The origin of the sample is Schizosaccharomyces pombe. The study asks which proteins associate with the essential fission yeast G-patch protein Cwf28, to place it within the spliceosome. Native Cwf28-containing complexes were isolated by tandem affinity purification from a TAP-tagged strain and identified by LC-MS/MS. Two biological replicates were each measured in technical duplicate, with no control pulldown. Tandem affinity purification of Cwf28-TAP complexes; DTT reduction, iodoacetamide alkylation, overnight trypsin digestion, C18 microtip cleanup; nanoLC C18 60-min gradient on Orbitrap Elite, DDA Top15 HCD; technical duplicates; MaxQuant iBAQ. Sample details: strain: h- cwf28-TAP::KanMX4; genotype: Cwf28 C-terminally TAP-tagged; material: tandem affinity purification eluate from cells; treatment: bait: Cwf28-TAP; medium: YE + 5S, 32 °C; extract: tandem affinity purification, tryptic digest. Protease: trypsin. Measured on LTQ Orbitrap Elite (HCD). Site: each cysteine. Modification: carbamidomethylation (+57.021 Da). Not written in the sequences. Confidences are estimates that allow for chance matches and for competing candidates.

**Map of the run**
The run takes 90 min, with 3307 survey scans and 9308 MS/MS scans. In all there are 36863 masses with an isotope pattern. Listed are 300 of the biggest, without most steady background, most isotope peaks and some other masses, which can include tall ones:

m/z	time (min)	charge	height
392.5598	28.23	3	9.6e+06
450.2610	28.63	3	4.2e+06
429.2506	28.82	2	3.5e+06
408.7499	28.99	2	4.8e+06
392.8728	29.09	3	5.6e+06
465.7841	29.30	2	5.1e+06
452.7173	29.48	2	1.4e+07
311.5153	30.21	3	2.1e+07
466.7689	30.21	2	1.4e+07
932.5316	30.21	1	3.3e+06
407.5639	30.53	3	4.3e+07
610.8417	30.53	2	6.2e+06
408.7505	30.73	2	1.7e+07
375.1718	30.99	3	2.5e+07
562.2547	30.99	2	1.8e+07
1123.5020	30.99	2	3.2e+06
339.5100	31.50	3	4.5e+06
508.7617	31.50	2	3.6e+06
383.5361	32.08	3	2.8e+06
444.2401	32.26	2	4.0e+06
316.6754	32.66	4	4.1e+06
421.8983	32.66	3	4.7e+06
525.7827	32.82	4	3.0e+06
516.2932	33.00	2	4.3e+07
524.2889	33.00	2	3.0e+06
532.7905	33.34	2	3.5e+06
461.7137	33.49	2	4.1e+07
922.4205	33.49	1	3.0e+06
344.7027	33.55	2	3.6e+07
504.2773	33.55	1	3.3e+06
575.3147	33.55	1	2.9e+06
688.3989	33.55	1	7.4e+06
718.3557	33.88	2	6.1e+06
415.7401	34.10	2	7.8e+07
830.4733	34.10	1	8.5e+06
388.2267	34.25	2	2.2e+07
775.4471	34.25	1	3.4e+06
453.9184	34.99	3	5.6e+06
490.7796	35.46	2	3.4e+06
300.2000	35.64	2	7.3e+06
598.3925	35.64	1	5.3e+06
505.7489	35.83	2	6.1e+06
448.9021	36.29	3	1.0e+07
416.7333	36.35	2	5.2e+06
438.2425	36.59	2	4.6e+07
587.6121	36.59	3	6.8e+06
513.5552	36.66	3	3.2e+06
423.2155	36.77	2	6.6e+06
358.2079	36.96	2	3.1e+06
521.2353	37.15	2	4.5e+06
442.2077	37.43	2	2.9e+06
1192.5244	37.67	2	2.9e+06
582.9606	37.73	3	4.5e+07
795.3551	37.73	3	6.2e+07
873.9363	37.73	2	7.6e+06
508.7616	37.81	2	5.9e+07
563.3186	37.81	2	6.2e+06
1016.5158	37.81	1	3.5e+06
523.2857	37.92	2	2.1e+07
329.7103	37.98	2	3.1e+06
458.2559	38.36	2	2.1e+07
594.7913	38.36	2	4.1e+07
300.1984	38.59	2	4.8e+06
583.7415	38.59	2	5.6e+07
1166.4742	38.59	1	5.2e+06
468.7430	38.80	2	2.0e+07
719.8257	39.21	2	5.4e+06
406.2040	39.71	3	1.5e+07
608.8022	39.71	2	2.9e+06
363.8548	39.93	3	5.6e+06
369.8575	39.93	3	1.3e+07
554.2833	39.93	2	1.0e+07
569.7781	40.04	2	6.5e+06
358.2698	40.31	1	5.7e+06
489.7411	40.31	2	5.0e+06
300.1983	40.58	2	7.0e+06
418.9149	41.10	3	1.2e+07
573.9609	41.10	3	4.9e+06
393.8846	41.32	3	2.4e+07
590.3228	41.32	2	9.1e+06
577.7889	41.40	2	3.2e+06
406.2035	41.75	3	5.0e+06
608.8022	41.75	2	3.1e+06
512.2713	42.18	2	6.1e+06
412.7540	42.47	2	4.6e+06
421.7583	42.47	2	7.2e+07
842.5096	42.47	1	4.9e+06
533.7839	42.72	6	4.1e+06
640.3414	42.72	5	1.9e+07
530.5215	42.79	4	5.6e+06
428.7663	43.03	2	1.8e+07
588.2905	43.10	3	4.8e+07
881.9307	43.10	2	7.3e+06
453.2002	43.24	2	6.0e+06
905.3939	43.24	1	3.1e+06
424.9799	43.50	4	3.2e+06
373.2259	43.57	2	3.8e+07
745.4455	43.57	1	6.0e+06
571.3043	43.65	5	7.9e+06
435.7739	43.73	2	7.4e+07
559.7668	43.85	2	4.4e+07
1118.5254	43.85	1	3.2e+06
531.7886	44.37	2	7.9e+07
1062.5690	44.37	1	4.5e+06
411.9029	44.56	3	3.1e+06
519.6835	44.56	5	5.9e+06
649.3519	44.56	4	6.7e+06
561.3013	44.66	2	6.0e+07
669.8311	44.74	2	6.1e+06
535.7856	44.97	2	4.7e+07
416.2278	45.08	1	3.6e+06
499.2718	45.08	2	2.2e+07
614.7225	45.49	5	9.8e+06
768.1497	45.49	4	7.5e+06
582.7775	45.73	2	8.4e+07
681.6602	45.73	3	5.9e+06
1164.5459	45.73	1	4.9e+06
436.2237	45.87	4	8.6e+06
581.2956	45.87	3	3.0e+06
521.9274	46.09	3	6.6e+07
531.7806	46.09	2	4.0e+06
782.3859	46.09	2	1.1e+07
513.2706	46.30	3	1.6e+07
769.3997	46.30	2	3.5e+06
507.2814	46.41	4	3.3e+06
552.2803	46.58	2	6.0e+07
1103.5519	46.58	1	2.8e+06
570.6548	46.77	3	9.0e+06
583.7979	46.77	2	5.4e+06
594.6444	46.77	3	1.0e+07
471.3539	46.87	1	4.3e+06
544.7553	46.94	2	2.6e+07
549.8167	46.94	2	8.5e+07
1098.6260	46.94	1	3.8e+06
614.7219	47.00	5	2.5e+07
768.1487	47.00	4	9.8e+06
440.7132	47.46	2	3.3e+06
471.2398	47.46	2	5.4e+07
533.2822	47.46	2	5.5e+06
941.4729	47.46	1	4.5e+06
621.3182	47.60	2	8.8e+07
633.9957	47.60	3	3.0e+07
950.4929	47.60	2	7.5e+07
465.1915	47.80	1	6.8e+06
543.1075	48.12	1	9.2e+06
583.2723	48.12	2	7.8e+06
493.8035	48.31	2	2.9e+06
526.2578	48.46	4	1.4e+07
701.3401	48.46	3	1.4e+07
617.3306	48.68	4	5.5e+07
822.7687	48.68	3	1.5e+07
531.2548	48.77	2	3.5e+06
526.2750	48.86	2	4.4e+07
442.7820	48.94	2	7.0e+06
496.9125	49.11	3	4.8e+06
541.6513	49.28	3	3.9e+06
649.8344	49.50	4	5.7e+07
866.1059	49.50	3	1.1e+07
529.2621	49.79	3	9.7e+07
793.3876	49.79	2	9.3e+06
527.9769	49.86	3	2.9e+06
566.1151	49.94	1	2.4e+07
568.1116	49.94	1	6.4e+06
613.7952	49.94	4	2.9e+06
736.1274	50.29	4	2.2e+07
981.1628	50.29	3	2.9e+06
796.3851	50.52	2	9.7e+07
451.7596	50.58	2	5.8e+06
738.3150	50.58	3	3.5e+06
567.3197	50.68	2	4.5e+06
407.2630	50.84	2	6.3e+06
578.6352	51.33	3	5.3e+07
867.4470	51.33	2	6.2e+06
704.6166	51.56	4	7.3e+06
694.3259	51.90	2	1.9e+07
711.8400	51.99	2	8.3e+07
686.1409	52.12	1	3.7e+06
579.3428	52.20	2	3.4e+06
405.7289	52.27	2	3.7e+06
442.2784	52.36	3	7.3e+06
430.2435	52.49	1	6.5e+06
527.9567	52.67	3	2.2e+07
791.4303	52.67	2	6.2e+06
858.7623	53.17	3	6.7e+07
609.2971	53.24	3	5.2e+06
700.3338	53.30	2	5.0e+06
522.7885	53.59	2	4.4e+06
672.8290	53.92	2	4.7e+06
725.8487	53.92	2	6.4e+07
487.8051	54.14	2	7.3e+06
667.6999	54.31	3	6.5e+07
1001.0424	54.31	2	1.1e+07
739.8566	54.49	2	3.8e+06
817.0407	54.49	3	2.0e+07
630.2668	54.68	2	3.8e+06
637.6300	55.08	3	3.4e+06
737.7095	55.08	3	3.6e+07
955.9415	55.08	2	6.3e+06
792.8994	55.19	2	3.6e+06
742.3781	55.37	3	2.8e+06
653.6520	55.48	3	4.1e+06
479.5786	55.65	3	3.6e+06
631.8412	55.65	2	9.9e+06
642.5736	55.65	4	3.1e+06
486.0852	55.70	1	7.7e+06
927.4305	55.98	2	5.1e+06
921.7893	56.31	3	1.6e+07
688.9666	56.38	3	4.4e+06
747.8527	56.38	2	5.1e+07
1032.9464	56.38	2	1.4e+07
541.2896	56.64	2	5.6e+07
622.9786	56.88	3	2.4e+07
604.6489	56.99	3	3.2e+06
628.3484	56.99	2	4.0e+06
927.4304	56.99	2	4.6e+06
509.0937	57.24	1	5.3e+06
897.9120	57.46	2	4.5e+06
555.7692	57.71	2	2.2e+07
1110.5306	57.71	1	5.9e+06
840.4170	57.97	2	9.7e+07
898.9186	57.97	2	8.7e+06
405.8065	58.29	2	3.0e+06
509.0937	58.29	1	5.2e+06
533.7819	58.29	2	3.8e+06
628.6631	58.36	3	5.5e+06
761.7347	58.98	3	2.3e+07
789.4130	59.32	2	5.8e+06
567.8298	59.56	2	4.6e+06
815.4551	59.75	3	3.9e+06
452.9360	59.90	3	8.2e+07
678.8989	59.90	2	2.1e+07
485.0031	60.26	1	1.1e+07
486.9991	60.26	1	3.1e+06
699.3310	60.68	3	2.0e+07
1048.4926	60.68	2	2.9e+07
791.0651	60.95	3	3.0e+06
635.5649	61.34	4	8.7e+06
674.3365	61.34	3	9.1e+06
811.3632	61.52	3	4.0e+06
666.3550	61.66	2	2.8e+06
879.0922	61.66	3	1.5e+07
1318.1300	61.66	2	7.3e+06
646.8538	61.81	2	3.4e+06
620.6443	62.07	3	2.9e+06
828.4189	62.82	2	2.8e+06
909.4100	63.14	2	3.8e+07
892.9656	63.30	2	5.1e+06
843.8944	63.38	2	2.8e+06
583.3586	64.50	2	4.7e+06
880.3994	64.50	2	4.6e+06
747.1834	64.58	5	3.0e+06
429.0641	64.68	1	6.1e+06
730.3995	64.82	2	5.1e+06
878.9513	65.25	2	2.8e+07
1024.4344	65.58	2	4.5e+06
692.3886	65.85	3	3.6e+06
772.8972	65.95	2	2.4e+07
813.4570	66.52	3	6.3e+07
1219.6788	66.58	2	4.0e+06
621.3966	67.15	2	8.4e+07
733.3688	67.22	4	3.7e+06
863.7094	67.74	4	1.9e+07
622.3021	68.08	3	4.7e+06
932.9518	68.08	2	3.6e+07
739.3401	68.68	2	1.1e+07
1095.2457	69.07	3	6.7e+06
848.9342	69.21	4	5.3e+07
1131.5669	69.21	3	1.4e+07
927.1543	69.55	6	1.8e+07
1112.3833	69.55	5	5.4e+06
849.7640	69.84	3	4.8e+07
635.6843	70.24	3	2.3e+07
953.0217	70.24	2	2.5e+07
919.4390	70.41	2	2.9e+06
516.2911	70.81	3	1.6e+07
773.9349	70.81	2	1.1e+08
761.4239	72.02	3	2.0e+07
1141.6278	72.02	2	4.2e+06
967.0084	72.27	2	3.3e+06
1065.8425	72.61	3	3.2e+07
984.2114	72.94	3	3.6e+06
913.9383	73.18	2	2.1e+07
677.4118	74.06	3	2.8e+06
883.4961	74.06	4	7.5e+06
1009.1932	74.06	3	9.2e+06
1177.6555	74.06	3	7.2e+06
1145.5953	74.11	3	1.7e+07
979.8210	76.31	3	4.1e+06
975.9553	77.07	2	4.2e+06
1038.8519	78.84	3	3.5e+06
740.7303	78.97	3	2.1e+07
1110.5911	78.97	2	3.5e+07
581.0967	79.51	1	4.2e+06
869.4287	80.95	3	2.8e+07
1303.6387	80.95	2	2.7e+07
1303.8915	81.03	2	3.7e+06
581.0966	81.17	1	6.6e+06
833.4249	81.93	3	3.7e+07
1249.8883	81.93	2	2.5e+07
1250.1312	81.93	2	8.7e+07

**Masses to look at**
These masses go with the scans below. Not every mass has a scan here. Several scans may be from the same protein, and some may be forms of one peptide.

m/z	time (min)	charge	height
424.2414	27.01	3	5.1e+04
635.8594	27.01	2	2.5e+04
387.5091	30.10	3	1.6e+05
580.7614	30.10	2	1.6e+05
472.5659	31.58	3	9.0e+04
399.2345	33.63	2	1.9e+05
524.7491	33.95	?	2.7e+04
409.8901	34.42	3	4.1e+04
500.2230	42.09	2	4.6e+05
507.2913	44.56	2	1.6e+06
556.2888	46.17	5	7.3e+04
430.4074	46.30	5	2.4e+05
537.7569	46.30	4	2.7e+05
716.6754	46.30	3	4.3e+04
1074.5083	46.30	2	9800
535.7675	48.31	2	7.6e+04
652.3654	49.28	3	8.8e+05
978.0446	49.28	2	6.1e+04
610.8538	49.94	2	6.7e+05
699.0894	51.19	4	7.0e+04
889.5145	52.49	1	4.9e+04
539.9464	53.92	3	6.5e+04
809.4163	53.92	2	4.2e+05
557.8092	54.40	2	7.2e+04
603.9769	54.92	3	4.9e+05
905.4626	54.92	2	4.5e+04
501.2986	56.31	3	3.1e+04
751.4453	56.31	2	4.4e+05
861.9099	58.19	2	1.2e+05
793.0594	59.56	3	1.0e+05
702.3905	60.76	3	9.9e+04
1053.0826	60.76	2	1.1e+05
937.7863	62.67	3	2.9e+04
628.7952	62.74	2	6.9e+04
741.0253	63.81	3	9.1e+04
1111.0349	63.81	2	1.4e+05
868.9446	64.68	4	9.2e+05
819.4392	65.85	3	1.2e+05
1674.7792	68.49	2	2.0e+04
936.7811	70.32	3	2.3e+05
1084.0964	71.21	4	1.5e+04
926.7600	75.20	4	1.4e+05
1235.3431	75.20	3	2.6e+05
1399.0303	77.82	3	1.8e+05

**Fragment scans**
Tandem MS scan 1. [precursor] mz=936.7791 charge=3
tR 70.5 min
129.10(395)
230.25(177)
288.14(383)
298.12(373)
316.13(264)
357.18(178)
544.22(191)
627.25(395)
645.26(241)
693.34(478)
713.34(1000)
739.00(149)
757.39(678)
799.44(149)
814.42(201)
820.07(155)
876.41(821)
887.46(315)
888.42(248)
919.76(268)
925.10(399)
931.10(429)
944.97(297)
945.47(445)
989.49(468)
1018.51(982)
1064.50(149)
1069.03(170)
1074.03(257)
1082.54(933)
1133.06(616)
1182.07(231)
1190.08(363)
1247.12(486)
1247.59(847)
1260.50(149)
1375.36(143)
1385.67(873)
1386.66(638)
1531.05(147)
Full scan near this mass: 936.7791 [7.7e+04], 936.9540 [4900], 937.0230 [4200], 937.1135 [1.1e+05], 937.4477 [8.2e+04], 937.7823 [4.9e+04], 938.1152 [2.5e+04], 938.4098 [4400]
First choice: EWNNTQFDFLKPNNALYPYFMR (prob. 99%)
From: Pre-mRNA-splicing factor sap114 (sap114, O13900)
Matched peaks: y(5) = 713.34, y(16) 2+ = 1018.51, y(17) 2+ = 1082.54, y(11) = 1385.67, y(6) = 876.41, y(12) 2+ = 757.39, y(18) 2+ = 1133.06, y(20) 2+ = 1247.12, y(11) 2+ = 693.34, y(7) = 989.49, y(15) 2+ isotope = 945.47, precursor-NH3 3+ = 931.10, b(5)-H2O = 627.25, a(2) = 288.14, b(2)-H2O = 298.12, y(19) 2+ = 1190.08, y(14) 2+ = 887.46, y(15) 2+ = 944.97, b(2) = 316.13, y(17)-NH3 2+ = 1074.03, b(5) = 645.26, b(4) = 544.22, y(5) 2+ = 357.18

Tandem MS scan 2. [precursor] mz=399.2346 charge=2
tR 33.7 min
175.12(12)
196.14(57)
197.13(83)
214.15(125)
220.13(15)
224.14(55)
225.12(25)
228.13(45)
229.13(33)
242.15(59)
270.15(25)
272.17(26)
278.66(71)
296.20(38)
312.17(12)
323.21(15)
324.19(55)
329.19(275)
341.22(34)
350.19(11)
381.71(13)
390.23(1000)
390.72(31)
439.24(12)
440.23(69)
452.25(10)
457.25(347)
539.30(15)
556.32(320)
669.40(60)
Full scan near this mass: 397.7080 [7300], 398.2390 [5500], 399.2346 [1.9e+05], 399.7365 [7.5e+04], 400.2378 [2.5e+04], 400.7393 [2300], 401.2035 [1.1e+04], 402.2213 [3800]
First choice: QLVQGPR (prob. 99%)
From: Small ribosomal subunit protein eS27 (rps27, O74330)
Matched peaks: precursor-H2O 2+ = 390.23, y(4) = 457.25, y(5) = 556.32, y(3) = 329.19, a(2) = 214.15, y(5) 2+ = 278.66, y(4)-NH3 = 440.23, y(6) = 669.40, b(2) = 242.15, b(2)-H2O = 224.14, b(3)-NH3 = 324.19, VQ internal = 228.13, b(3) = 341.22, y(4) 2+ = 229.13, precursor-NH3 2+ = 390.72, y(2) = 272.17, y(5)-NH3 2+ = 270.15, b(2)-NH3 = 225.12, b(3)-H2O = 323.21, y(1) = 175.12, y(3)-NH3 = 312.17, y(4)-H2O = 439.24, b(4)-NH3 = 452.25

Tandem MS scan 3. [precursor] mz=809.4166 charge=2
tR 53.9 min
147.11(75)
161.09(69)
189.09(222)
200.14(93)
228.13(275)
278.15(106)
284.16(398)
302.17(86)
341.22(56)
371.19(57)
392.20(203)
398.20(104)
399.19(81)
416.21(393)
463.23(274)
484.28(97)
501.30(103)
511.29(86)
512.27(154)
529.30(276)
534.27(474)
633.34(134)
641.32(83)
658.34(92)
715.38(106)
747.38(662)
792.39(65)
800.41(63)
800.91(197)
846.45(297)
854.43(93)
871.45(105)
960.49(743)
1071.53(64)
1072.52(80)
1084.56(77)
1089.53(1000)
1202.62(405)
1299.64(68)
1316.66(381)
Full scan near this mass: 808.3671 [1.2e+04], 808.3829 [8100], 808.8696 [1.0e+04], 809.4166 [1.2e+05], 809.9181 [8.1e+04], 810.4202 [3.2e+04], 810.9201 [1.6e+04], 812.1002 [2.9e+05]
First choice: STLNLENVNVAANMK (prob. 99%)
From: Pre-mRNA-splicing factor sap114 (sap114, O13900)
Matched peaks: y(10) = 1089.53, y(9) = 960.49, y(7) = 747.38, y(5) = 534.27, y(11) = 1202.62, b(3)-H2O = 284.16, b(4) = 416.21, y(12) = 1316.66, y(8) = 846.45, b(5) = 529.30, LN internal = 228.13, y(4) = 463.23, b(2) = 189.09, y(3) = 392.20, precursor-NH3 2+ = 800.91, b(5)-NH3 = 512.27, y(6) = 633.34, y(2) = 278.15, y(13) 2+ = 715.38, b(8) = 871.45, b(4)-H2O = 398.20, a(5) = 501.30, LN-CO internal = 200.14, b(8)-NH3 = 854.43, b(6) = 658.34, b(5)-H2O = 511.29, b(3) = 302.17, b(6)-NH3 = 641.32, b(4)-NH3 = 399.19, y(10)-NH3 = 1072.52, b(10) = 1084.56, y(1) = 147.11, a(2) = 161.09, y(12)-NH3 = 1299.64, y(10)-H2O = 1071.53, precursor-H2O 2+ = 800.41, LNL internal = 341.22

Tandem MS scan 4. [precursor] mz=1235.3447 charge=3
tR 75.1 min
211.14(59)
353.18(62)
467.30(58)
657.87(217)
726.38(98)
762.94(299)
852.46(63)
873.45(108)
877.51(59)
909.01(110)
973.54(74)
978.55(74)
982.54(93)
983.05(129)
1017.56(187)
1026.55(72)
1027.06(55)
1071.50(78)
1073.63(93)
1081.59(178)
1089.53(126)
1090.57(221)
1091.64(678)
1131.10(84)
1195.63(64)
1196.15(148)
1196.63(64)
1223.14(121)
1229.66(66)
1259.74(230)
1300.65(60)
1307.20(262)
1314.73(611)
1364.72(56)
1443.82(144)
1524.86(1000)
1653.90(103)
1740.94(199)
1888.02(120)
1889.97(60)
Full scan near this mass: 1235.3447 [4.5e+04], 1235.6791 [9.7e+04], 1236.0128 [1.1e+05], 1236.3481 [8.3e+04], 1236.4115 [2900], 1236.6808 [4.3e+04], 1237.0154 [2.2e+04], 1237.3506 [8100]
First choice: PIQKPIEATIPAPSPYLFSEPLPSISSLDLDVLR (prob. 90%)
From: Pre-mRNA-splicing factor sap114 (sap114, O13900)
Matched peaks: y(14) = 1524.86, b(10) = 1091.64, y(12) = 1314.73, y(14) 2+ = 762.94, y(24) 2+ = 1307.20, b(12) = 1259.74, b(20) 2+ = 1090.57, y(12) 2+ = 657.87, y(16) = 1740.94, y(9) = 1017.56, b(20)-H2O 2+ = 1081.59, b(14) = 1443.82, y(22) 2+ = 1223.14, y(17) = 1888.02, b(17) 2+ = 909.01, y(15) = 1653.90, b(18) 2+ = 982.54, b(10)-H2O = 1073.63, y(20) 2+ = 1131.10, b(18)-H2O 2+ = 973.54, b(9) = 978.55, precursor-NH3 3+ = 1229.66, b(22) 2+ = 1195.63, b(16) 2+ = 852.46, PAPS internal = 353.18, b(8) = 877.51, b(2) = 211.14, b(4) = 467.30

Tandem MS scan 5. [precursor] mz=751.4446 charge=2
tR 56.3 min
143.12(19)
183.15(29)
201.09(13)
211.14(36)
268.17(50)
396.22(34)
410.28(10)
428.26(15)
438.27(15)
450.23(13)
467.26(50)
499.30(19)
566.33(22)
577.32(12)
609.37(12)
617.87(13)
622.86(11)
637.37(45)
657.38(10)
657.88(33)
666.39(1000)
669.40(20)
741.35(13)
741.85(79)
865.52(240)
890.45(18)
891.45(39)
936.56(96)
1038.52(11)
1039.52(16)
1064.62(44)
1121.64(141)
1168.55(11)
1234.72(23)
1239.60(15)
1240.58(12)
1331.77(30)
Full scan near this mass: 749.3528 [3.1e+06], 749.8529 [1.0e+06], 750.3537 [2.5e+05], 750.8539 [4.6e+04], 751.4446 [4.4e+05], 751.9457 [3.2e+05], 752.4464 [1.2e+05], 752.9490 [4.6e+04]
First choice: GIPLGQAPVGLAGPVR (prob. 99%)
From: Small nuclear ribonucleoprotein-associated protein B (smb1, Q10163)
Matched peaks: y(14) 2+ = 666.39, y(9) = 865.52, y(12) = 1121.64, y(10) = 936.56, b(3) = 268.17, PLGQA internal = 467.26, b(7) = 637.37, y(11) = 1064.62, IP internal = 211.14, PLGQ internal = 396.22, y(14)-NH3 2+ = 657.88, y(14) = 1331.77, IP-CO internal = 183.15, y(13) = 1234.72, b(6) = 566.33, y(7) = 669.40, y(5) = 499.30, a(2) = 143.12, y(4) = 428.26, b(5) = 438.27, y(13) 2+ = 617.87, a(7) = 609.37, a(5) = 410.28

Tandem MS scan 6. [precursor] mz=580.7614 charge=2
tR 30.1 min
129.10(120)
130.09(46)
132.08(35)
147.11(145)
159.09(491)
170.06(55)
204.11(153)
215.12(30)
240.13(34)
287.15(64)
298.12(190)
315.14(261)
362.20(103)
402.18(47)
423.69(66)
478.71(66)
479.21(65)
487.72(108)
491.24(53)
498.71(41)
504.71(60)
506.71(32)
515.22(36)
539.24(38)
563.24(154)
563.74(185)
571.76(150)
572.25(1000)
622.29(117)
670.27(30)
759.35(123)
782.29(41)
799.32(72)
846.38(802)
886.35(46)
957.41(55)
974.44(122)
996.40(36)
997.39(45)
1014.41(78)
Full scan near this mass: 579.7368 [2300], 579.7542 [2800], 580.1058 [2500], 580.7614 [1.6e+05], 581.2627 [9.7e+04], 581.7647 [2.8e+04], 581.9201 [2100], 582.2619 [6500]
First choice: WQSHMESQK (prob. 99%)
From: Pre-mRNA-splicing factor sap114 (sap114, O13900)
Matched peaks: precursor-NH3 2+ = 572.25, y(7) = 846.38, imm W = 159.09, b(2) = 315.14, b(2)-NH3 = 298.12, precursor-H2O 2+ = 571.76, y(1) = 147.11, y(6) = 759.35, y(8) = 974.44, y(1)-H2O = 129.10, y(5) = 622.29, y(8) 2+ = 487.72, y(3) = 362.20, b(8) = 1014.41, b(6) = 799.32, y(7) 2+ = 423.69, y(8)-H2O 2+ = 478.71, y(8)-NH3 2+ = 479.21, a(2) = 287.15, y(8)-NH3 = 957.41, y(4) = 491.24, b(3) = 402.18, y(1)-NH3 = 130.09, b(7) = 886.35, b(8)-H2O isotope = 997.39, b(6)-NH3 = 782.29, b(4) = 539.24, b(8)-H2O = 996.40, b(5) = 670.27

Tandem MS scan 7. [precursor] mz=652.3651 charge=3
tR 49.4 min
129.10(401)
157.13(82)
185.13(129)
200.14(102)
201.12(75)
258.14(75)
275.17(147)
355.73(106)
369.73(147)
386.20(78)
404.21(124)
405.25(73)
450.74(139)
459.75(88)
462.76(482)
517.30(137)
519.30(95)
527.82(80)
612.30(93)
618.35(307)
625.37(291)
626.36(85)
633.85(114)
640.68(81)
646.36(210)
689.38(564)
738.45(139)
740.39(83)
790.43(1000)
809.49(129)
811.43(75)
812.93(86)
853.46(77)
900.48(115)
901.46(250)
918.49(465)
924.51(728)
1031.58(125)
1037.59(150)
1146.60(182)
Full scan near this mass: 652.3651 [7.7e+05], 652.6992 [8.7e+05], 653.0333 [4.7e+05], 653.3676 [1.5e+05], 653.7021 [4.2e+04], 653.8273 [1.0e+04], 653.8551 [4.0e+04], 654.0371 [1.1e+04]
First choice: LAKPTNLADLQTATLEQK (prob. 99%)
From: Pre-mRNA-splicing factor sap114 (sap114, O13900)
Matched peaks: y(7) = 790.43, b(9) = 924.51, y(6) = 689.38, b(9) 2+ = 462.76, y(8) = 918.49, y(1)-H2O = 129.10, y(5) = 618.35, b(6) = 625.37, y(8)-NH3 = 901.46, precursor-H2O 3+ = 646.36, y(10) = 1146.60, b(10) = 1037.59, b(7) 2+ = 369.73, y(2) = 275.17, b(7) = 738.45, y(8)-H2O 2+ = 450.74, y(4) = 517.30, b(2) = 185.13, b(8) = 809.49, y(3) = 404.21, y(8)-H2O = 900.48, b(12) 2+ = 633.85, AK internal = 200.14, b(10) 2+ = 519.30, PTNLAD internal = 612.30, y(8) 2+ = 459.75, y(15)-H2O 2+ = 812.93, a(2) = 157.13, y(3)-H2O = 386.20, y(2)-NH3 = 258.14, b(8) 2+ = 405.25

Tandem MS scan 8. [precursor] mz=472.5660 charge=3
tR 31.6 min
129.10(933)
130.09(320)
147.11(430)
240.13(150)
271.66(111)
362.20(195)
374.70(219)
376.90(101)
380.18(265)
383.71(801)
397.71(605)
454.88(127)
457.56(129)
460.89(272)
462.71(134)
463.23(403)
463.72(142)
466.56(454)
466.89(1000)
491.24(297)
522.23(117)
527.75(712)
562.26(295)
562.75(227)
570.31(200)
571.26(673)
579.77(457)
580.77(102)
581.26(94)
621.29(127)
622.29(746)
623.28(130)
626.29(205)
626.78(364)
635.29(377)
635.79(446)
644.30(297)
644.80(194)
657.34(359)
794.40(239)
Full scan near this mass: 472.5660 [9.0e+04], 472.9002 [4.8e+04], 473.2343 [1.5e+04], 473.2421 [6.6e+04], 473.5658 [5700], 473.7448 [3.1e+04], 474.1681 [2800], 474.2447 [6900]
Against scan 6, the neutral mass is about 255.17 Da heavier. Shared peaks include that scan's y(1), y(3), y(4) and y(5). Shifted by that mass: scan 6's b(2) to 570.31 (b(4) here), b(3) to 657.34 (b(5) here), b(4) to 794.40 (b(6) here).
First choice: VRWQSHMESQK (prob. 99%)
From: Pre-mRNA-splicing factor sap114 (sap114, O13900)
Matched peaks: precursor-NH3 3+ = 466.89, y(1)-H2O = 129.10, y(5) = 622.29, b(8) 2+ = 527.75, b(9) 2+ = 571.26, b(6) 2+ = 397.71, precursor-H2O 3+ = 466.56, y(1) = 147.11, b(7) 2+ = 463.23, b(10) 2+ = 635.29, b(10)-NH3 2+ = 626.78, b(5) = 657.34, y(1)-NH3 = 130.09, y(4) = 491.24, b(9)-H2O 2+ = 562.26, y(6) 2+ = 380.18, b(6) = 794.40, b(9)-NH3 2+ = 562.75, b(10)-H2O 2+ = 626.29, b(4) = 570.31, y(3) = 362.20, y(9) 2+ = 580.77

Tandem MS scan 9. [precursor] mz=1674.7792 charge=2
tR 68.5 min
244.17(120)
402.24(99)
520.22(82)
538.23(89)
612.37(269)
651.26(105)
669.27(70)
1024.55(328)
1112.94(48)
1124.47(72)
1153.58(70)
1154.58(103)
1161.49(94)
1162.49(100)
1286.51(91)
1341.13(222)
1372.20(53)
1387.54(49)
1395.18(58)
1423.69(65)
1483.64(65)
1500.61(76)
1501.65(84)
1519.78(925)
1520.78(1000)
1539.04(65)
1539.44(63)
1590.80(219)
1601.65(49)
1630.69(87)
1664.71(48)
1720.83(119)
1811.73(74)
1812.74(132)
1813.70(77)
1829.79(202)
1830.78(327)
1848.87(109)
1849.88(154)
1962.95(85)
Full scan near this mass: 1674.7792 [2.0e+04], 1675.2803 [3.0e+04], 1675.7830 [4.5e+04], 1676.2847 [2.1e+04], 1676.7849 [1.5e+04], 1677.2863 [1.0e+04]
First choice: SAMFTMPDQNYTIEEAPPTAEPWEPISAPK (prob. 90%)
From: Pre-mRNA-splicing factor sap114 (sap114, O13900)
Matched peaks: y(14) isotope = 1520.78, y(14) = 1519.78, y(9) = 1024.55, y(6) = 612.37, y(15) = 1590.80, b(16) = 1829.79, y(17) isotope = 1849.88, b(16)-NH3 = 1812.74, y(2) = 244.17, y(17) = 1848.87, b(6)-H2O = 651.26, y(4) = 402.24, b(11) = 1286.51, b(5) = 538.23, b(5)-H2O = 520.22, b(16)-H2O = 1811.73, y(10) = 1153.58, b(6) = 669.27, b(13)-NH3 = 1483.64, b(12) = 1387.54

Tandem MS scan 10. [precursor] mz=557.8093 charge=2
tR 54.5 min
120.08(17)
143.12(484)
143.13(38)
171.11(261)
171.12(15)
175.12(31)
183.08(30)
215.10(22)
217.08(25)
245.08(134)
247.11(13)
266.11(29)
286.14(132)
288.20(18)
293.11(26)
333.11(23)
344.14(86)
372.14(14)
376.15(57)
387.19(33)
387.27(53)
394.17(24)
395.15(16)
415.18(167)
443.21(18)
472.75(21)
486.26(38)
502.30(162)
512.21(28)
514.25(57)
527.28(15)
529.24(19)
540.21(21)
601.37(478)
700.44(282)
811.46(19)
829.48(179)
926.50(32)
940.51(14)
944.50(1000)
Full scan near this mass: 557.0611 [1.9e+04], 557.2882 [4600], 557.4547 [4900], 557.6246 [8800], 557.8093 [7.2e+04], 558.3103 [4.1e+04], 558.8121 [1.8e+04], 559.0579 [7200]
First choice: AVDEVVDVLR (prob. 99%)
From: Large ribosomal subunit protein mL60 (mrpl31, Q9UR27)
Matched peaks: y(8) = 944.50, a(2) = 143.12, y(5) = 601.37, y(6) = 700.44, b(2) = 171.11, y(7) = 829.48, b(4) = 415.18, y(4) = 502.30, DE internal = 245.08, b(3) = 286.14, VDE internal = 344.14, b(5) = 514.25, y(3) = 387.27, a(5) = 486.26, a(4) = 387.19, y(8)-H2O = 926.50, y(1) = 175.12, DE-CO internal = 217.08, VD internal = 215.10, y(8) 2+ = 472.75, y(7)-H2O = 811.46, y(2) = 288.20, VDEV internal = 443.21, b(9) = 940.51

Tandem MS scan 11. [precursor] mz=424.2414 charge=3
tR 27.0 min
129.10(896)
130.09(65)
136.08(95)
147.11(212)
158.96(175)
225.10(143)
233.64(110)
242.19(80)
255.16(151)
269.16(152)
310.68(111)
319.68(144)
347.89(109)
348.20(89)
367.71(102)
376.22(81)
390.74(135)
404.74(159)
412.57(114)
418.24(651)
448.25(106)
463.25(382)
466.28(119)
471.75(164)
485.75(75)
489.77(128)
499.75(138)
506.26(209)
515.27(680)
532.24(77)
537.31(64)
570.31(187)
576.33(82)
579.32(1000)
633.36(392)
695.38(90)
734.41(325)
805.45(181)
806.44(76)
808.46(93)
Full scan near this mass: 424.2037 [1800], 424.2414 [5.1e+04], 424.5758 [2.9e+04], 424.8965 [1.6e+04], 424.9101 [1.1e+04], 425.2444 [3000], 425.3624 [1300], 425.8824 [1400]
First choice: LKSHATGLSTQK (prob. 99%)
From: Pre-mRNA-splicing factor sap114 (sap114, O13900)
Matched peaks: y(11) 2+ = 579.32, y(1)-H2O = 129.10, y(10) 2+ = 515.27, precursor-H2O 3+ = 418.24, y(6) = 633.36, y(4) = 463.25, y(7) = 734.41, y(1) = 147.11, y(10)-H2O 2+ = 506.26, y(11)-H2O 2+ = 570.31, y(8) = 805.45, y(9) 2+ = 471.75, b(8) 2+ = 404.74, b(5) 2+ = 269.16, b(6) 2+ = 319.68, SH internal = 225.10, b(10)-H2O 2+ = 489.77, b(4) = 466.28, b(6)-H2O 2+ = 310.68, b(4) 2+ = 233.64, b(9) 2+ = 448.25, y(7) 2+ = 367.71, b(8) = 808.46, b(7) = 695.38, b(7) 2+ = 348.20, y(5) = 576.33, y(3) = 376.22, b(2) = 242.19, y(1)-NH3 = 130.09, b(5) = 537.31

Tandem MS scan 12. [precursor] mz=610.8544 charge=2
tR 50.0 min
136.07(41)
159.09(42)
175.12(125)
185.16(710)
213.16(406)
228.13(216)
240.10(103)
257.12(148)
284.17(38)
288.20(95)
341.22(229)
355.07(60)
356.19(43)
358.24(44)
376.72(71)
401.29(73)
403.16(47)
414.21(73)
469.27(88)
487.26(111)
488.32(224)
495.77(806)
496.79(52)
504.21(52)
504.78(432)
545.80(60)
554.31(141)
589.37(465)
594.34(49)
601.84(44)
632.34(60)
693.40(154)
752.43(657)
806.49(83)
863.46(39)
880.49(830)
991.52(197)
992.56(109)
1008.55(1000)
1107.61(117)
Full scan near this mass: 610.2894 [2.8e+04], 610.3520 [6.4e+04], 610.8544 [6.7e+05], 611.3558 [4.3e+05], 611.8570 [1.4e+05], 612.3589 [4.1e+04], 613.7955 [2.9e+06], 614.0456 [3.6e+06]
First choice: IVQQYTSLIR (prob. 99%)
From: Pre-mRNA-splicing factor sap114 (sap114, O13900)
Matched peaks: y(8) = 1008.55, y(7) = 880.49, y(8)-H2O 2+ = 495.77, a(2) = 185.16, y(6) = 752.43, y(5) = 589.37, y(8) 2+ = 504.78, b(2) = 213.16, b(3) = 341.22, y(4) = 488.32, VQ internal = 228.13, y(8)-NH3 = 991.52, QQ internal = 257.12, y(9) 2+ = 554.31, y(1) = 175.12, y(9) = 1107.61, y(2) = 288.20, b(4) = 469.27, y(3) = 401.29, y(6) 2+ = 376.72, y(9)-NH3 2+ = 545.80, b(5) = 632.34, VQQ internal = 356.19, imm Y = 136.07, y(7)-NH3 = 863.46

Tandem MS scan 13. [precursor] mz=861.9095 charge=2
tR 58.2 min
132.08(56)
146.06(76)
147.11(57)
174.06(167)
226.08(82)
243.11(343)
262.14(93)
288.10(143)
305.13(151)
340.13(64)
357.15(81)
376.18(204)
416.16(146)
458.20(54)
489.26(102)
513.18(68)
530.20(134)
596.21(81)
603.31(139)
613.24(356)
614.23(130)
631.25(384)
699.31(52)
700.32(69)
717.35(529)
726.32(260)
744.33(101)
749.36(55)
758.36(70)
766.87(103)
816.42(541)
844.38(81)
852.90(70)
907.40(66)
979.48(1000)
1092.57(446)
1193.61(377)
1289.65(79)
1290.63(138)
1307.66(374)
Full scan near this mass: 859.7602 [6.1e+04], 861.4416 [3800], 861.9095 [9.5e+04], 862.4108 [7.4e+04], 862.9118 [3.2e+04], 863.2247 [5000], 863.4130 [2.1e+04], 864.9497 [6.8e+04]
First choice: (ac)-MNQNTLYVNNLNDK (prob. 99%)
From: Probable U2 small nuclear ribonucleoprotein B'' (msl1, Q7LL14)
Matched peaks: y(8) = 979.48, y(7) = 816.42, y(6) = 717.35, y(9) = 1092.57, b(5) = 631.25, y(10) = 1193.61, y(11) = 1307.66, b(5)-H2O = 613.24, NQ internal = 243.11, b(6)-H2O = 726.32, y(3) = 376.18, b(1) = 174.06, b(3) = 416.16, b(2) = 288.10, y(5) = 603.31, y(11)-NH3 = 1290.63, b(4) = 530.20, b(5)-NH3 = 614.23, y(13)-NH3 2+ = 766.87, y(4) = 489.26, b(6) = 744.33, y(2) = 262.14, NQN internal = 357.15, y(11)-H2O = 1289.65, a(1) = 146.06, precursor-H2O 2+ = 852.90, y(6)-NH3 = 700.32, b(4)-NH3 = 513.18, b(7) = 907.40, y(1) = 147.11, NQNT internal = 458.20

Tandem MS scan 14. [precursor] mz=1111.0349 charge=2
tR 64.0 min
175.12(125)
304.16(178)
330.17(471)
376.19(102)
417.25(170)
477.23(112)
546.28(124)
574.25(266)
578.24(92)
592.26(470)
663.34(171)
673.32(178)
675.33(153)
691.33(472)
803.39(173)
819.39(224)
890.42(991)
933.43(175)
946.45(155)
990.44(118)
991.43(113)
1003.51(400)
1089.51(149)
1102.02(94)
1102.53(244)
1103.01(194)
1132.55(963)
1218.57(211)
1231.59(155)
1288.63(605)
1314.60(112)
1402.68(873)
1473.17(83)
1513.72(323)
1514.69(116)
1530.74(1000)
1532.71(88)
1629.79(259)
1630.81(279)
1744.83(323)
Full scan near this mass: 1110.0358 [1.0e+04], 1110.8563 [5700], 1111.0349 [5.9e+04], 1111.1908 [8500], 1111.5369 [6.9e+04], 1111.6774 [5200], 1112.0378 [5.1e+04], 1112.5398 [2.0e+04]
First choice: TDLFDVQNGVEISQEEIER (prob. 99%)
From: Pre-mRNA-splicing factor sap114 (sap114, O13900)
Matched peaks: y(13) = 1530.74, y(7) = 890.42, y(9) = 1132.55, y(12) = 1402.68, y(11) = 1288.63, b(6) = 691.33, b(3) = 330.17, b(5) = 592.26, y(8) = 1003.51, y(13)-NH3 = 1513.72, y(15) = 1744.83, b(5)-H2O = 574.25, y(14) = 1629.79, precursor-NH3 2+ = 1102.53, b(7) = 819.39, b(11) = 1218.57, y(2) = 304.16, b(6)-H2O = 673.32, b(8) = 933.43, y(6) = 803.39, a(6) = 663.34, y(3) = 417.25, y(16) 2+ = 946.45, y(5) = 675.33, b(10) = 1089.51, y(1) = 175.12, y(4) = 546.28, b(9) = 990.44, b(4) = 477.23, b(12)-NH3 = 1314.60, DLF internal = 376.19, precursor-H2O 2+ = 1102.02

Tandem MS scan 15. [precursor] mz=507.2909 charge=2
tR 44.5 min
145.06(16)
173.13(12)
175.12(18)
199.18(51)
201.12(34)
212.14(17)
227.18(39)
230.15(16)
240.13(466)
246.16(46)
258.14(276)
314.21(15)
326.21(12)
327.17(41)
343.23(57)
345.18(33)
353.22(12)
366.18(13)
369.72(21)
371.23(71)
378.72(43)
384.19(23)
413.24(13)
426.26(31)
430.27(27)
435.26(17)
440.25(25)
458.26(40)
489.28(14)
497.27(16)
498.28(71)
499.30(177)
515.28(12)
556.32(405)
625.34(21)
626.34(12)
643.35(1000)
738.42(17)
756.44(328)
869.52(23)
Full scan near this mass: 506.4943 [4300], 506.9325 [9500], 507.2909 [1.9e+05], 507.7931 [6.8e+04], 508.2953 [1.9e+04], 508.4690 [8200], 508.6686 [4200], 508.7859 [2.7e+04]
First choice: GSLLSGPGVAR (prob. 99%)
From: Small nuclear ribonucleoprotein-associated protein B (smb1, Q10163)
Matched peaks: y(7) = 643.35, b(3)-H2O = 240.13, y(6) = 556.32, y(8) = 756.44, b(3) = 258.14, y(5) = 499.30, precursor-H2O 2+ = 498.28, b(4) = 371.23, a(4) = 343.23, LL-CO internal = 199.18, y(2) = 246.16, y(8) 2+ = 378.72, b(5) = 458.26, LL internal = 227.18, SL internal = 201.12, y(9)-H2O 2+ = 426.26, a(5) = 430.27, b(5)-H2O = 440.25, y(9) = 869.52, y(8)-H2O 2+ = 369.72, y(7)-H2O = 625.34, y(1) = 175.12, y(8)-H2O = 738.42, y(9) 2+ = 435.26, a(3) = 230.15, b(2) = 145.06, b(6)-H2O = 497.27, SLL internal = 314.21, SL-CO internal = 173.13, b(6) = 515.28, b(4)-H2O = 353.22

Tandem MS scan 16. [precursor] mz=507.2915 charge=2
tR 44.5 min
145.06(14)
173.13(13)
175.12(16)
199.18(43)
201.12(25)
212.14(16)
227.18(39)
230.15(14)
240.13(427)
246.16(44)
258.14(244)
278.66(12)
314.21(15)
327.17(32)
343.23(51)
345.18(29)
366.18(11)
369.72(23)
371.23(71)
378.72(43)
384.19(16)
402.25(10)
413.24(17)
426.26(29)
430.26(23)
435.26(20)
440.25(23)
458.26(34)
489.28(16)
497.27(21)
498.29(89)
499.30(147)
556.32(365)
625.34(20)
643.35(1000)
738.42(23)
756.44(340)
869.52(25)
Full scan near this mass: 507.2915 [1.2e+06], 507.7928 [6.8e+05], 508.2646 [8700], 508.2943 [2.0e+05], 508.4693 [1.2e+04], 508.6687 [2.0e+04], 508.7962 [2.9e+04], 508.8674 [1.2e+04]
Same precursor as scan 15 and at about the same time. The peaks in common include that scan's y(2), y(5), y(6), y(7), y(8), y(8) 2+, y(9) and y(9) 2+.
First choice: GSLLSGPGVAR (prob. 99%)
From: Small nuclear ribonucleoprotein-associated protein B (smb1, Q10163)
Matched peaks: y(7) = 643.35, b(3)-H2O = 240.13, y(6) = 556.32, y(8) = 756.44, b(3) = 258.14, y(5) = 499.30, precursor-H2O 2+ = 498.29, b(4) = 371.23, a(4) = 343.23, y(2) = 246.16, y(8) 2+ = 378.72, LL-CO internal = 199.18, LL internal = 227.18, b(5) = 458.26, y(9)-H2O 2+ = 426.26, y(9) = 869.52, SL internal = 201.12, y(8)-H2O 2+ = 369.72, b(5)-H2O = 440.25, y(8)-H2O = 738.42, a(5) = 430.26, b(6)-H2O = 497.27, y(7)-H2O = 625.34, y(9) 2+ = 435.26, y(1) = 175.12, SLL internal = 314.21, a(3) = 230.15, b(2) = 145.06, SL-CO internal = 173.13, y(6) 2+ = 278.66, y(4) = 402.25

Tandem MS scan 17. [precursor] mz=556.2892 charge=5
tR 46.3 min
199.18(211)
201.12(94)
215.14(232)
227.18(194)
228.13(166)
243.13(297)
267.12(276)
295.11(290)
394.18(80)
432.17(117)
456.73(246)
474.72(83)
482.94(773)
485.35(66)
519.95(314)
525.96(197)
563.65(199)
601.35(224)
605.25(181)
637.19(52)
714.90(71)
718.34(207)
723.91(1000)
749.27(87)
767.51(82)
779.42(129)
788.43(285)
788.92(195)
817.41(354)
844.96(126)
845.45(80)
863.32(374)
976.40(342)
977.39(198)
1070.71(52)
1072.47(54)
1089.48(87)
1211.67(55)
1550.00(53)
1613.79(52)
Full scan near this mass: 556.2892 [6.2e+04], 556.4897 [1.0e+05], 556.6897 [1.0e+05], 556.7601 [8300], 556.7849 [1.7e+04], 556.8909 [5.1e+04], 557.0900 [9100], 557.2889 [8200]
First choice: no reliable match

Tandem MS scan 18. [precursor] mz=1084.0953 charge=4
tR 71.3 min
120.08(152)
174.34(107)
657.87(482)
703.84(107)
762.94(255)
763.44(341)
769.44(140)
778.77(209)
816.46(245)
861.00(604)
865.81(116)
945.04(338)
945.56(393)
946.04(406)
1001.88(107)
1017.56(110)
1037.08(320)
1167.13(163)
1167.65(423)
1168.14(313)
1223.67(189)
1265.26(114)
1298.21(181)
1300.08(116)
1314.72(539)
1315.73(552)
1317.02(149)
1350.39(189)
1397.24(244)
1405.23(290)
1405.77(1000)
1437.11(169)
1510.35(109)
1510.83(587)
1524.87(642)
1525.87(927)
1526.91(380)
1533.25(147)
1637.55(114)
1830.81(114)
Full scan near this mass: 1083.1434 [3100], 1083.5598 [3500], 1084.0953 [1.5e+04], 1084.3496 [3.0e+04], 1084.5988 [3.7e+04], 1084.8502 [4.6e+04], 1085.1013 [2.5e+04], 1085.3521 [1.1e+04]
Against scan 4, the neutral mass is about 629.34 Da heavier. Shared peaks include that scan's y(9), y(12), y(12) 2+, y(14) and y(14) 2+. Moved by the same mass, divided by the ion's charge: that scan's b(16) 2+ to 1167.13 (b(22) 2+ here), b(17) 2+ to 1223.67 (b(23) 2+ here).
First choice: TSTLARPIQKPIEATIPAPSPYLFSEPLPSISSLDLDVLR (prob. 60%)
From: Pre-mRNA-splicing factor sap114 (sap114, O13900), if the peptide is right
Matched peaks: y(26)-NH3 2+ = 1405.77, y(14) isotope = 1525.87, y(14) = 1524.87, b(16) 2+ = 861.00, y(12) = 1314.72, y(12) 2+ = 657.87, y(14) 2+ isotope = 763.44, b(18) 2+ = 945.04, b(20) 2+ = 1037.08, y(26)-H2O 2+ = 1405.23, y(14) 2+ = 762.94, b(23) 2+ = 1223.67, y(24)-H2O 2+ = 1298.21, b(22) 2+ = 1167.13, imm F = 120.08, y(9) = 1017.56, b(28) 2+ = 1510.35

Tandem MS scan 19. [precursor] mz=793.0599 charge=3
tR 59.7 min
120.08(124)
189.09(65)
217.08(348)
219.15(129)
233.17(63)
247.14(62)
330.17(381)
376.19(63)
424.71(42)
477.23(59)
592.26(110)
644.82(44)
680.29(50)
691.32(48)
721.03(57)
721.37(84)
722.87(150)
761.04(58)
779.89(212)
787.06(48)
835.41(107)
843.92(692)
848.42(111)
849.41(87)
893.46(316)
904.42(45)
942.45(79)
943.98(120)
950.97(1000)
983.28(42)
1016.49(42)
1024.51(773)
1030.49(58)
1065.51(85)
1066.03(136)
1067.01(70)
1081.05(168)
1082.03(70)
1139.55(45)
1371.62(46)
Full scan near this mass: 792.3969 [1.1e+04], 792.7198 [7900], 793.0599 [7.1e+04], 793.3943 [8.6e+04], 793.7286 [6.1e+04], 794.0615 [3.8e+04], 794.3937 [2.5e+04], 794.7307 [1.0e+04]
Compared with scan 14, the neutral mass is about 156.10 Da heavier. Shared peaks include scan 14's b(3), b(4), b(5) and b(6). Shifted by that mass, divided by the ion's charge: scan 14's y(16) 2+ to 1024.51 (y(17) 2+ here).
First choice: TDLFDVQNGVEISQEEIERR (prob. 90%)
From: Pre-mRNA-splicing factor sap114 (sap114, O13900)
Matched peaks: y(16) 2+ = 950.97, y(17) 2+ = 1024.51, y(14) 2+ = 843.92, b(3) = 330.17, b(2) = 217.08, y(15) 2+ = 893.46, y(13) 2+ = 779.89, y(18) 2+ = 1081.05, y(12) 2+ = 722.87, imm F = 120.08, b(5) = 592.26, y(14)-NH3 2+ = 835.41, y(18) 3+ isotope = 721.37, y(7)-NH3 = 942.45, a(2) = 189.09, DLF internal = 376.19, b(4) = 477.23, y(18) 3+ = 721.03, precursor-H2O 3+ = 787.06, b(6) = 691.32, y(10) 2+ = 644.82

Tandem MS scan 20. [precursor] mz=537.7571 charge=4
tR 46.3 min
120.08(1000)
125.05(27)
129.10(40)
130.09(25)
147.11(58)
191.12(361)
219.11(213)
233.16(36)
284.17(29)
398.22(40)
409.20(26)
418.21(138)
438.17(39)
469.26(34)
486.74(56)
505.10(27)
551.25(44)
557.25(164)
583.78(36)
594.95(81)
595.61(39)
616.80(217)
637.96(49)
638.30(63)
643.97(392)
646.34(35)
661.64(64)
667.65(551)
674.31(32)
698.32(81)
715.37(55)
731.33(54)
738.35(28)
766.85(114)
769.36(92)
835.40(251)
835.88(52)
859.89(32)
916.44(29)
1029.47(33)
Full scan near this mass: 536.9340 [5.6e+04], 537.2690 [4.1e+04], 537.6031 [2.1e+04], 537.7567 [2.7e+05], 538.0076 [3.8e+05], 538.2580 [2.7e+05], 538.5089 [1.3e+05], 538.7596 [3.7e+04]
First choice: FAFLHANDPYHPYYQHK (prob. 99%)
From: Pre-mRNA-splicing factor sap114 (sap114, O13900)
Matched peaks: imm F = 120.08, y(16) 3+ = 667.65, y(15) 3+ = 643.97, a(2) = 191.12, y(6) = 835.40, y(9) 2+ = 616.80, b(2) = 219.11, y(13) 3+ = 557.25, y(6) 2+ = 418.21, y(12) 2+ = 766.85, y(14) 3+ = 594.95, y(1) = 147.11, y(7) 2+ = 486.74, y(11) 2+ = 731.33, y(1)-H2O = 129.10, FLH internal = 398.22, HAND internal = 438.17, AFLH internal = 469.26, b(14)-H2O 2+ = 859.89, y(10) 2+ = 674.31, b(8) = 916.44, y(2) = 284.17, y(5) = 738.35, y(1)-NH3 = 130.09

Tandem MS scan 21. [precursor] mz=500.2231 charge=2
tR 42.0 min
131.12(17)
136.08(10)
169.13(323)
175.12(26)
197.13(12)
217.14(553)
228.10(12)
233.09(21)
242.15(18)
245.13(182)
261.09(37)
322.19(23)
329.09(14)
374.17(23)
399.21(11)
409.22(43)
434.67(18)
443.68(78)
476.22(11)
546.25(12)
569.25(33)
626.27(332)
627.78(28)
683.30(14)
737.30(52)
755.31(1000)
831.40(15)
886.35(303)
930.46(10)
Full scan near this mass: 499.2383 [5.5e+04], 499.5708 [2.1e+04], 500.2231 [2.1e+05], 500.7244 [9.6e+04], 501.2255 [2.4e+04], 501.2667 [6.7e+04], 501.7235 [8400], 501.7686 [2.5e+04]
First choice: LMEGCSFR (prob. 99%)
From: Small ribosomal subunit protein eS27 (rps27, O74330)
Matched peaks: y(6) = 755.31, a(2) = 217.14, y(5) = 626.27, y(7) = 886.35, b(2) = 245.13, y(7) 2+ = 443.68, y(6)-H2O = 737.30, y(3) = 409.22, ME internal = 261.09, y(4) = 569.25, y(1) = 175.12, y(2) = 322.19, b(3) = 374.17, ME-CO internal = 233.09, y(7)-H2O 2+ = 434.67

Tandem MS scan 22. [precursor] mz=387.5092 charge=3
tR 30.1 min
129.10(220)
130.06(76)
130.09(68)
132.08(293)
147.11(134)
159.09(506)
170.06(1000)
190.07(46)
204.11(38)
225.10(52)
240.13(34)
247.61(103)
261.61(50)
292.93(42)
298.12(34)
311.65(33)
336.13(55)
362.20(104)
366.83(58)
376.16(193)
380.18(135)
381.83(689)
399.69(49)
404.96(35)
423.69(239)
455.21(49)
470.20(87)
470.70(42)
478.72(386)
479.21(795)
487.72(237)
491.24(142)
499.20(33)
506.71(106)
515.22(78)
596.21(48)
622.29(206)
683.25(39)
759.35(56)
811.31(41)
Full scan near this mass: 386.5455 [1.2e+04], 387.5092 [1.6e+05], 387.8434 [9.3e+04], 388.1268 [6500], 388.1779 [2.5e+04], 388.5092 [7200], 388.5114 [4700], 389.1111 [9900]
The same neutral mass as scan 6, in a different charge state and at about the same time. Shared peaks include scan 6's y(1), y(3), y(4), y(5), y(6), y(7) 2+ and y(8) 2+.
First choice: WQSHMESQK (prob. 99%)
From: Pre-mRNA-splicing factor sap114 (sap114, O13900)
Matched peaks: y(8)-NH3 2+ = 479.21, precursor-NH3 3+ = 381.83, imm W = 159.09, y(8)-H2O 2+ = 478.72, y(7) 2+ = 423.69, y(8) 2+ = 487.72, y(1)-H2O = 129.10, y(5) = 622.29, y(4) = 491.24, y(6) 2+ = 380.18, y(1) = 147.11, y(3) = 362.20, y(1)-NH3 = 130.09, y(6) = 759.35, SH internal = 225.10, b(4)-NH3 2+ = 261.61, b(2)-NH3 = 298.12, y(5) 2+ = 311.65

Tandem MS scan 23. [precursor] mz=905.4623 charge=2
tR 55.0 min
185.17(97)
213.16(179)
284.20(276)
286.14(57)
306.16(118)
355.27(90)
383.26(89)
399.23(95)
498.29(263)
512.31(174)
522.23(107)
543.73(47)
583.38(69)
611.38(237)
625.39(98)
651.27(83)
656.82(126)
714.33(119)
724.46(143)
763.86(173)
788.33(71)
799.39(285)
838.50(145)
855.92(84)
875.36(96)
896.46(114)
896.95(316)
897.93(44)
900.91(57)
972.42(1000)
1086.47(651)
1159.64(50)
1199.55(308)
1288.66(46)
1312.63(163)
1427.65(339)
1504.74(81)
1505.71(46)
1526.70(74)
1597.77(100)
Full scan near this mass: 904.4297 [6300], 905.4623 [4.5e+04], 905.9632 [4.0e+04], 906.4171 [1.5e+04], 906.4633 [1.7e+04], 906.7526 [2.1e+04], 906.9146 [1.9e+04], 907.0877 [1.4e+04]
First choice: VLAVDLLNPSHESEMR (prob. 99%)
From: Small ribosomal subunit protein eS27 (rps27, O74330)
Matched peaks: y(8) = 972.42, y(9) = 1086.47, y(12) = 1427.65, precursor-NH3 2+ = 896.95, y(10) = 1199.55, y(14) 2+ = 799.39, b(3) = 284.20, b(5) = 498.29, b(6) = 611.38, b(2) = 213.16, y(13) 2+ = 763.86, y(11) = 1312.63, b(8) = 838.50, b(7) = 724.46, y(11) 2+ = 656.82, y(12) 2+ = 714.33, y(2) = 306.16, precursor-H2O 2+ = 896.46, y(4) = 522.23, y(14) = 1597.77, a(2) = 185.17, y(7) = 875.36, LAVD internal = 399.23, a(4) = 355.27, b(4) = 383.26, y(15) 2+ = 855.92, y(5) = 651.27, b(14) = 1504.74, y(13) = 1526.70, y(6) = 788.33, a(6) = 583.38, AVD internal = 286.14, b(11) = 1159.64, y(9) 2+ = 543.73

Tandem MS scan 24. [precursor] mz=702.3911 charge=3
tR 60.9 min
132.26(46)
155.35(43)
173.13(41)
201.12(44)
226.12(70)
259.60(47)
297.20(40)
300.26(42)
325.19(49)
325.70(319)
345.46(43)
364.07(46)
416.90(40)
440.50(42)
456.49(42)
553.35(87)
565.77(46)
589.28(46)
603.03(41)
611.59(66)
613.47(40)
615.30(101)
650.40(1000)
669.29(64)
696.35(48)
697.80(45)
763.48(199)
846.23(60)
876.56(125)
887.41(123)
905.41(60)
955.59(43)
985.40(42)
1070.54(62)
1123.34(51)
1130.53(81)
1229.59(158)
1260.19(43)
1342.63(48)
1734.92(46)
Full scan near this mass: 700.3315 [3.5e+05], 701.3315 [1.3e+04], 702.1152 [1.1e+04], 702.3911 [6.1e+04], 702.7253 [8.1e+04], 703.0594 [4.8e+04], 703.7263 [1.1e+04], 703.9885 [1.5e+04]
First choice: SITDQSSSVPAGVILPPPAIR (prob. 90%)
From: Pre-mRNA-splicing factor sap114 (sap114, O13900)
Matched peaks: y(6) = 650.40, y(6) 2+ = 325.70, y(7) = 763.48, b(13) = 1229.59, y(8) = 876.56, b(9)-H2O = 887.41, y(5) = 553.35, b(12) = 1130.53, PAG internal = 226.12, b(9) = 905.41, b(2) = 201.12, a(2) = 173.13

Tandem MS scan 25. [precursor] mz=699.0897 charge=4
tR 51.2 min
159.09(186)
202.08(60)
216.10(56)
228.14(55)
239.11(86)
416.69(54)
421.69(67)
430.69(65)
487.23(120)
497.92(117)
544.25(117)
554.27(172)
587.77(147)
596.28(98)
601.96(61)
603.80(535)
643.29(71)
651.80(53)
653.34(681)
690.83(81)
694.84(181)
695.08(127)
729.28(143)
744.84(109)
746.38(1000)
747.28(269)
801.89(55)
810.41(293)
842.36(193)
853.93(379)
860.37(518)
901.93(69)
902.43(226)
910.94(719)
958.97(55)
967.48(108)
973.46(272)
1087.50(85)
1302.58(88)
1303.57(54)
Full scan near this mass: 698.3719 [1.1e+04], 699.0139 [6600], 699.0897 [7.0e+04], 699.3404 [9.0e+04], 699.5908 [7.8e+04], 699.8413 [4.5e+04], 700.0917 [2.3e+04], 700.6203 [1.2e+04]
First choice: unidentified

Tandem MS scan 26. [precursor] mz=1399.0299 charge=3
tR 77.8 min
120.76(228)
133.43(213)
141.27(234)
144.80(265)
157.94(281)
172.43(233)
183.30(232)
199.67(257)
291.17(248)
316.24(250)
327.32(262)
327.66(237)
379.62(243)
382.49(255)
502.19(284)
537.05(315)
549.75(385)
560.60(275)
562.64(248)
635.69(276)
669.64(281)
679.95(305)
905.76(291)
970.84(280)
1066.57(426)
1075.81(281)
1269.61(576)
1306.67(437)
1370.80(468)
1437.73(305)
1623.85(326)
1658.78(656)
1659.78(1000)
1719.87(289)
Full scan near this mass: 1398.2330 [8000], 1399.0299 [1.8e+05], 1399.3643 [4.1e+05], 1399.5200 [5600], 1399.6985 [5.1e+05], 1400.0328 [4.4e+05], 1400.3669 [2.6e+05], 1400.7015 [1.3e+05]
First choice: not identified

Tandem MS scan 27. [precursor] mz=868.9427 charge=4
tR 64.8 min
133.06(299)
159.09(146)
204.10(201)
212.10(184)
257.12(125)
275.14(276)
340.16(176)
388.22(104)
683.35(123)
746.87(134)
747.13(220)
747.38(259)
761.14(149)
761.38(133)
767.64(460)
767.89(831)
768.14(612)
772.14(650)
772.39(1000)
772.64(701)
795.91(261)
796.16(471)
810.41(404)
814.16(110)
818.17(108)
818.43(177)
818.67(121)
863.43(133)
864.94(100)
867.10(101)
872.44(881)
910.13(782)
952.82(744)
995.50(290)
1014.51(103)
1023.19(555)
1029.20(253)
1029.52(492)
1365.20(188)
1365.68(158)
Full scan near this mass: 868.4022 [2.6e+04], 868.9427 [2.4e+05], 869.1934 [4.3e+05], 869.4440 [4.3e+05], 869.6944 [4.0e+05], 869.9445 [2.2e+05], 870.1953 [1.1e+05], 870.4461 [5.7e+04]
First choice: unknown

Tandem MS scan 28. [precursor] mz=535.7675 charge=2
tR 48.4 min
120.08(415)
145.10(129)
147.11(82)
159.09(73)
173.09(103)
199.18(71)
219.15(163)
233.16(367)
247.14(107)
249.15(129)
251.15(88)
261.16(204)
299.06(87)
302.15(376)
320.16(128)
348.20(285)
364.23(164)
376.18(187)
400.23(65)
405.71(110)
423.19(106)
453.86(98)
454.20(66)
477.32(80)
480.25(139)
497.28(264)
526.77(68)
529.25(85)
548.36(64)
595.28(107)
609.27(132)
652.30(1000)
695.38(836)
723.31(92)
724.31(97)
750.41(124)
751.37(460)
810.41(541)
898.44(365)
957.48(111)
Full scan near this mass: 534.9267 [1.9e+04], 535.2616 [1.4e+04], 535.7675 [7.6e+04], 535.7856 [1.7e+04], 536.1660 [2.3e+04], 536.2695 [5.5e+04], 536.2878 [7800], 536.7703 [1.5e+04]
First choice: ATFVGDGFTR (prob. 99%)
From: Ribosome biogenesis protein nsa2 (nsa2, Q9UU79)
Matched peaks: y(6) = 652.30, y(7) = 751.37, imm F = 120.08, b(3)-H2O = 302.15, y(8) = 898.44, y(7) 2+ = 376.18, FV-CO internal = 219.15, y(4) = 480.25, a(2) = 145.10, b(3) = 320.16, FV internal = 247.14, y(5) = 595.28, b(2) = 173.09

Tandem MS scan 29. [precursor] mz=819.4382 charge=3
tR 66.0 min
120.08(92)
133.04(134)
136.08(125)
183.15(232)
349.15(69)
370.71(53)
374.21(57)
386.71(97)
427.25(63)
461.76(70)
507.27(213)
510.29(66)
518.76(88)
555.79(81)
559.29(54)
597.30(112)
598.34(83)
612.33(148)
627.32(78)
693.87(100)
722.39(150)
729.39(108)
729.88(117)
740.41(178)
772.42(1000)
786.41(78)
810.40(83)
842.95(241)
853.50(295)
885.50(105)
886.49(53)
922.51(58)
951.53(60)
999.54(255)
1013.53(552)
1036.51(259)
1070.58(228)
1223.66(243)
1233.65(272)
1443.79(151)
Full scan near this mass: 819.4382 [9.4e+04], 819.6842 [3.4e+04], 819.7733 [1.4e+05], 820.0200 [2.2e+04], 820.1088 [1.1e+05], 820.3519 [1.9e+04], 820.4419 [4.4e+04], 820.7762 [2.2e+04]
First choice: not identified

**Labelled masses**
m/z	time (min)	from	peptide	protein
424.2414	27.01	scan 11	LKSHATGLSTQK	sap114
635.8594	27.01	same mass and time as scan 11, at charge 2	LKSHATGLSTQK	sap114
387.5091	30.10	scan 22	WQSHMESQK	sap114
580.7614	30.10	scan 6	WQSHMESQK	sap114
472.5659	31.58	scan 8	VRWQSHMESQK	sap114
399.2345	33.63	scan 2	QLVQGPR	rps27
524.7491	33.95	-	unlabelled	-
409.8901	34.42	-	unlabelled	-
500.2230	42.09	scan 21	LMEGCSFR	rps27
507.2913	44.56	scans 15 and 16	GSLLSGPGVAR	smb1
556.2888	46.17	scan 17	unlabelled	-
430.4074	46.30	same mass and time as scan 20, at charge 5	FAFLHANDPYHPYYQHK	sap114
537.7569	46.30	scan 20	FAFLHANDPYHPYYQHK	sap114
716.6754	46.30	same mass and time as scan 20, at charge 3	FAFLHANDPYHPYYQHK	sap114
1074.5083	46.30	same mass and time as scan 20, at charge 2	FAFLHANDPYHPYYQHK	sap114
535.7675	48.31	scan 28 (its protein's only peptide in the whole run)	ATFVGDGFTR	nsa2 (rests on one peptide)
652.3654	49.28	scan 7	LAKPTNLADLQTATLEQK	sap114
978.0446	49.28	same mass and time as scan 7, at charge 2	LAKPTNLADLQTATLEQK	sap114
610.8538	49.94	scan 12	IVQQYTSLIR	sap114
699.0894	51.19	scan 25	unlabelled	-
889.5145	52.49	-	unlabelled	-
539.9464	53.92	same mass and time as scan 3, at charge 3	STLNLENVNVAANMK	sap114
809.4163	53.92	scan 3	STLNLENVNVAANMK	sap114
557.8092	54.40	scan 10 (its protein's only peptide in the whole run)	AVDEVVDVLR	mrpl31 (rests on one peptide)
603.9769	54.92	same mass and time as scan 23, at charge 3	VLAVDLLNPSHESEMR	rps27
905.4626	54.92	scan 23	VLAVDLLNPSHESEMR	rps27
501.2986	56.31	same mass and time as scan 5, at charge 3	GIPLGQAPVGLAGPVR	smb1
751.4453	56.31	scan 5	GIPLGQAPVGLAGPVR	smb1
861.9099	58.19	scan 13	(ac)-MNQNTLYVNNLNDK	msl1
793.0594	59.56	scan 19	TDLFDVQNGVEISQEEIERR	sap114
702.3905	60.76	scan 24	SITDQSSSVPAGVILPPPAIR	sap114
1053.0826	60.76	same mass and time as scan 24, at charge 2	SITDQSSSVPAGVILPPPAIR	sap114
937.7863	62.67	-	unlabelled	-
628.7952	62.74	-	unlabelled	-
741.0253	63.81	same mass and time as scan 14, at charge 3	TDLFDVQNGVEISQEEIER	sap114
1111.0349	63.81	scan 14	TDLFDVQNGVEISQEEIER	sap114
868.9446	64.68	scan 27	unlabelled	-
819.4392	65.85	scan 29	unlabelled	-
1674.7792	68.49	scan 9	SAMFTMPDQNYTIEEAPPTAEPWEPISAPK	sap114
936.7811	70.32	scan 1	EWNNTQFDFLKPNNALYPYFMR	sap114
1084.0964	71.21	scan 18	TSTLARPIQKPIEATIPAPSPYLFSEPLPSISSLDLDVLR (uncertain)	sap114, if the peptide is right
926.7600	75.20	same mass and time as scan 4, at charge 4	PIQKPIEATIPAPSPYLFSEPLPSISSLDLDVLR	sap114
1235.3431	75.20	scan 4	PIQKPIEATIPAPSPYLFSEPLPSISSLDLDVLR	sap114
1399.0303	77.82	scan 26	unlabelled	-

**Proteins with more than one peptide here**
- Scans 1, 3, 4, 6, 7, 8, 9, 11, 12, 14, 19, 20, 22 and 24: 13 peptides of Pre-mRNA-splicing factor sap114 (sap114, O13900). These scans cover residues 22-42, 73-89, 98-109, 116-149, 170-201, 229-239, 278-325, 423-437 and 444-463 of its 481 residues. Scan 18 may belong here too.
- Scans 2, 21 and 23: 3 peptides of Small ribosomal subunit protein eS27 (rps27, O74330). These scans cover residues 2-17, 23-29 and 73-80 of its 83 residues.
- Scans 5, 15 and 16: 2 peptides of Small nuclear ribonucleoprotein-associated protein B (smb1, Q10163). These scans cover residues 92-102 and 107-122 of its 147 residues.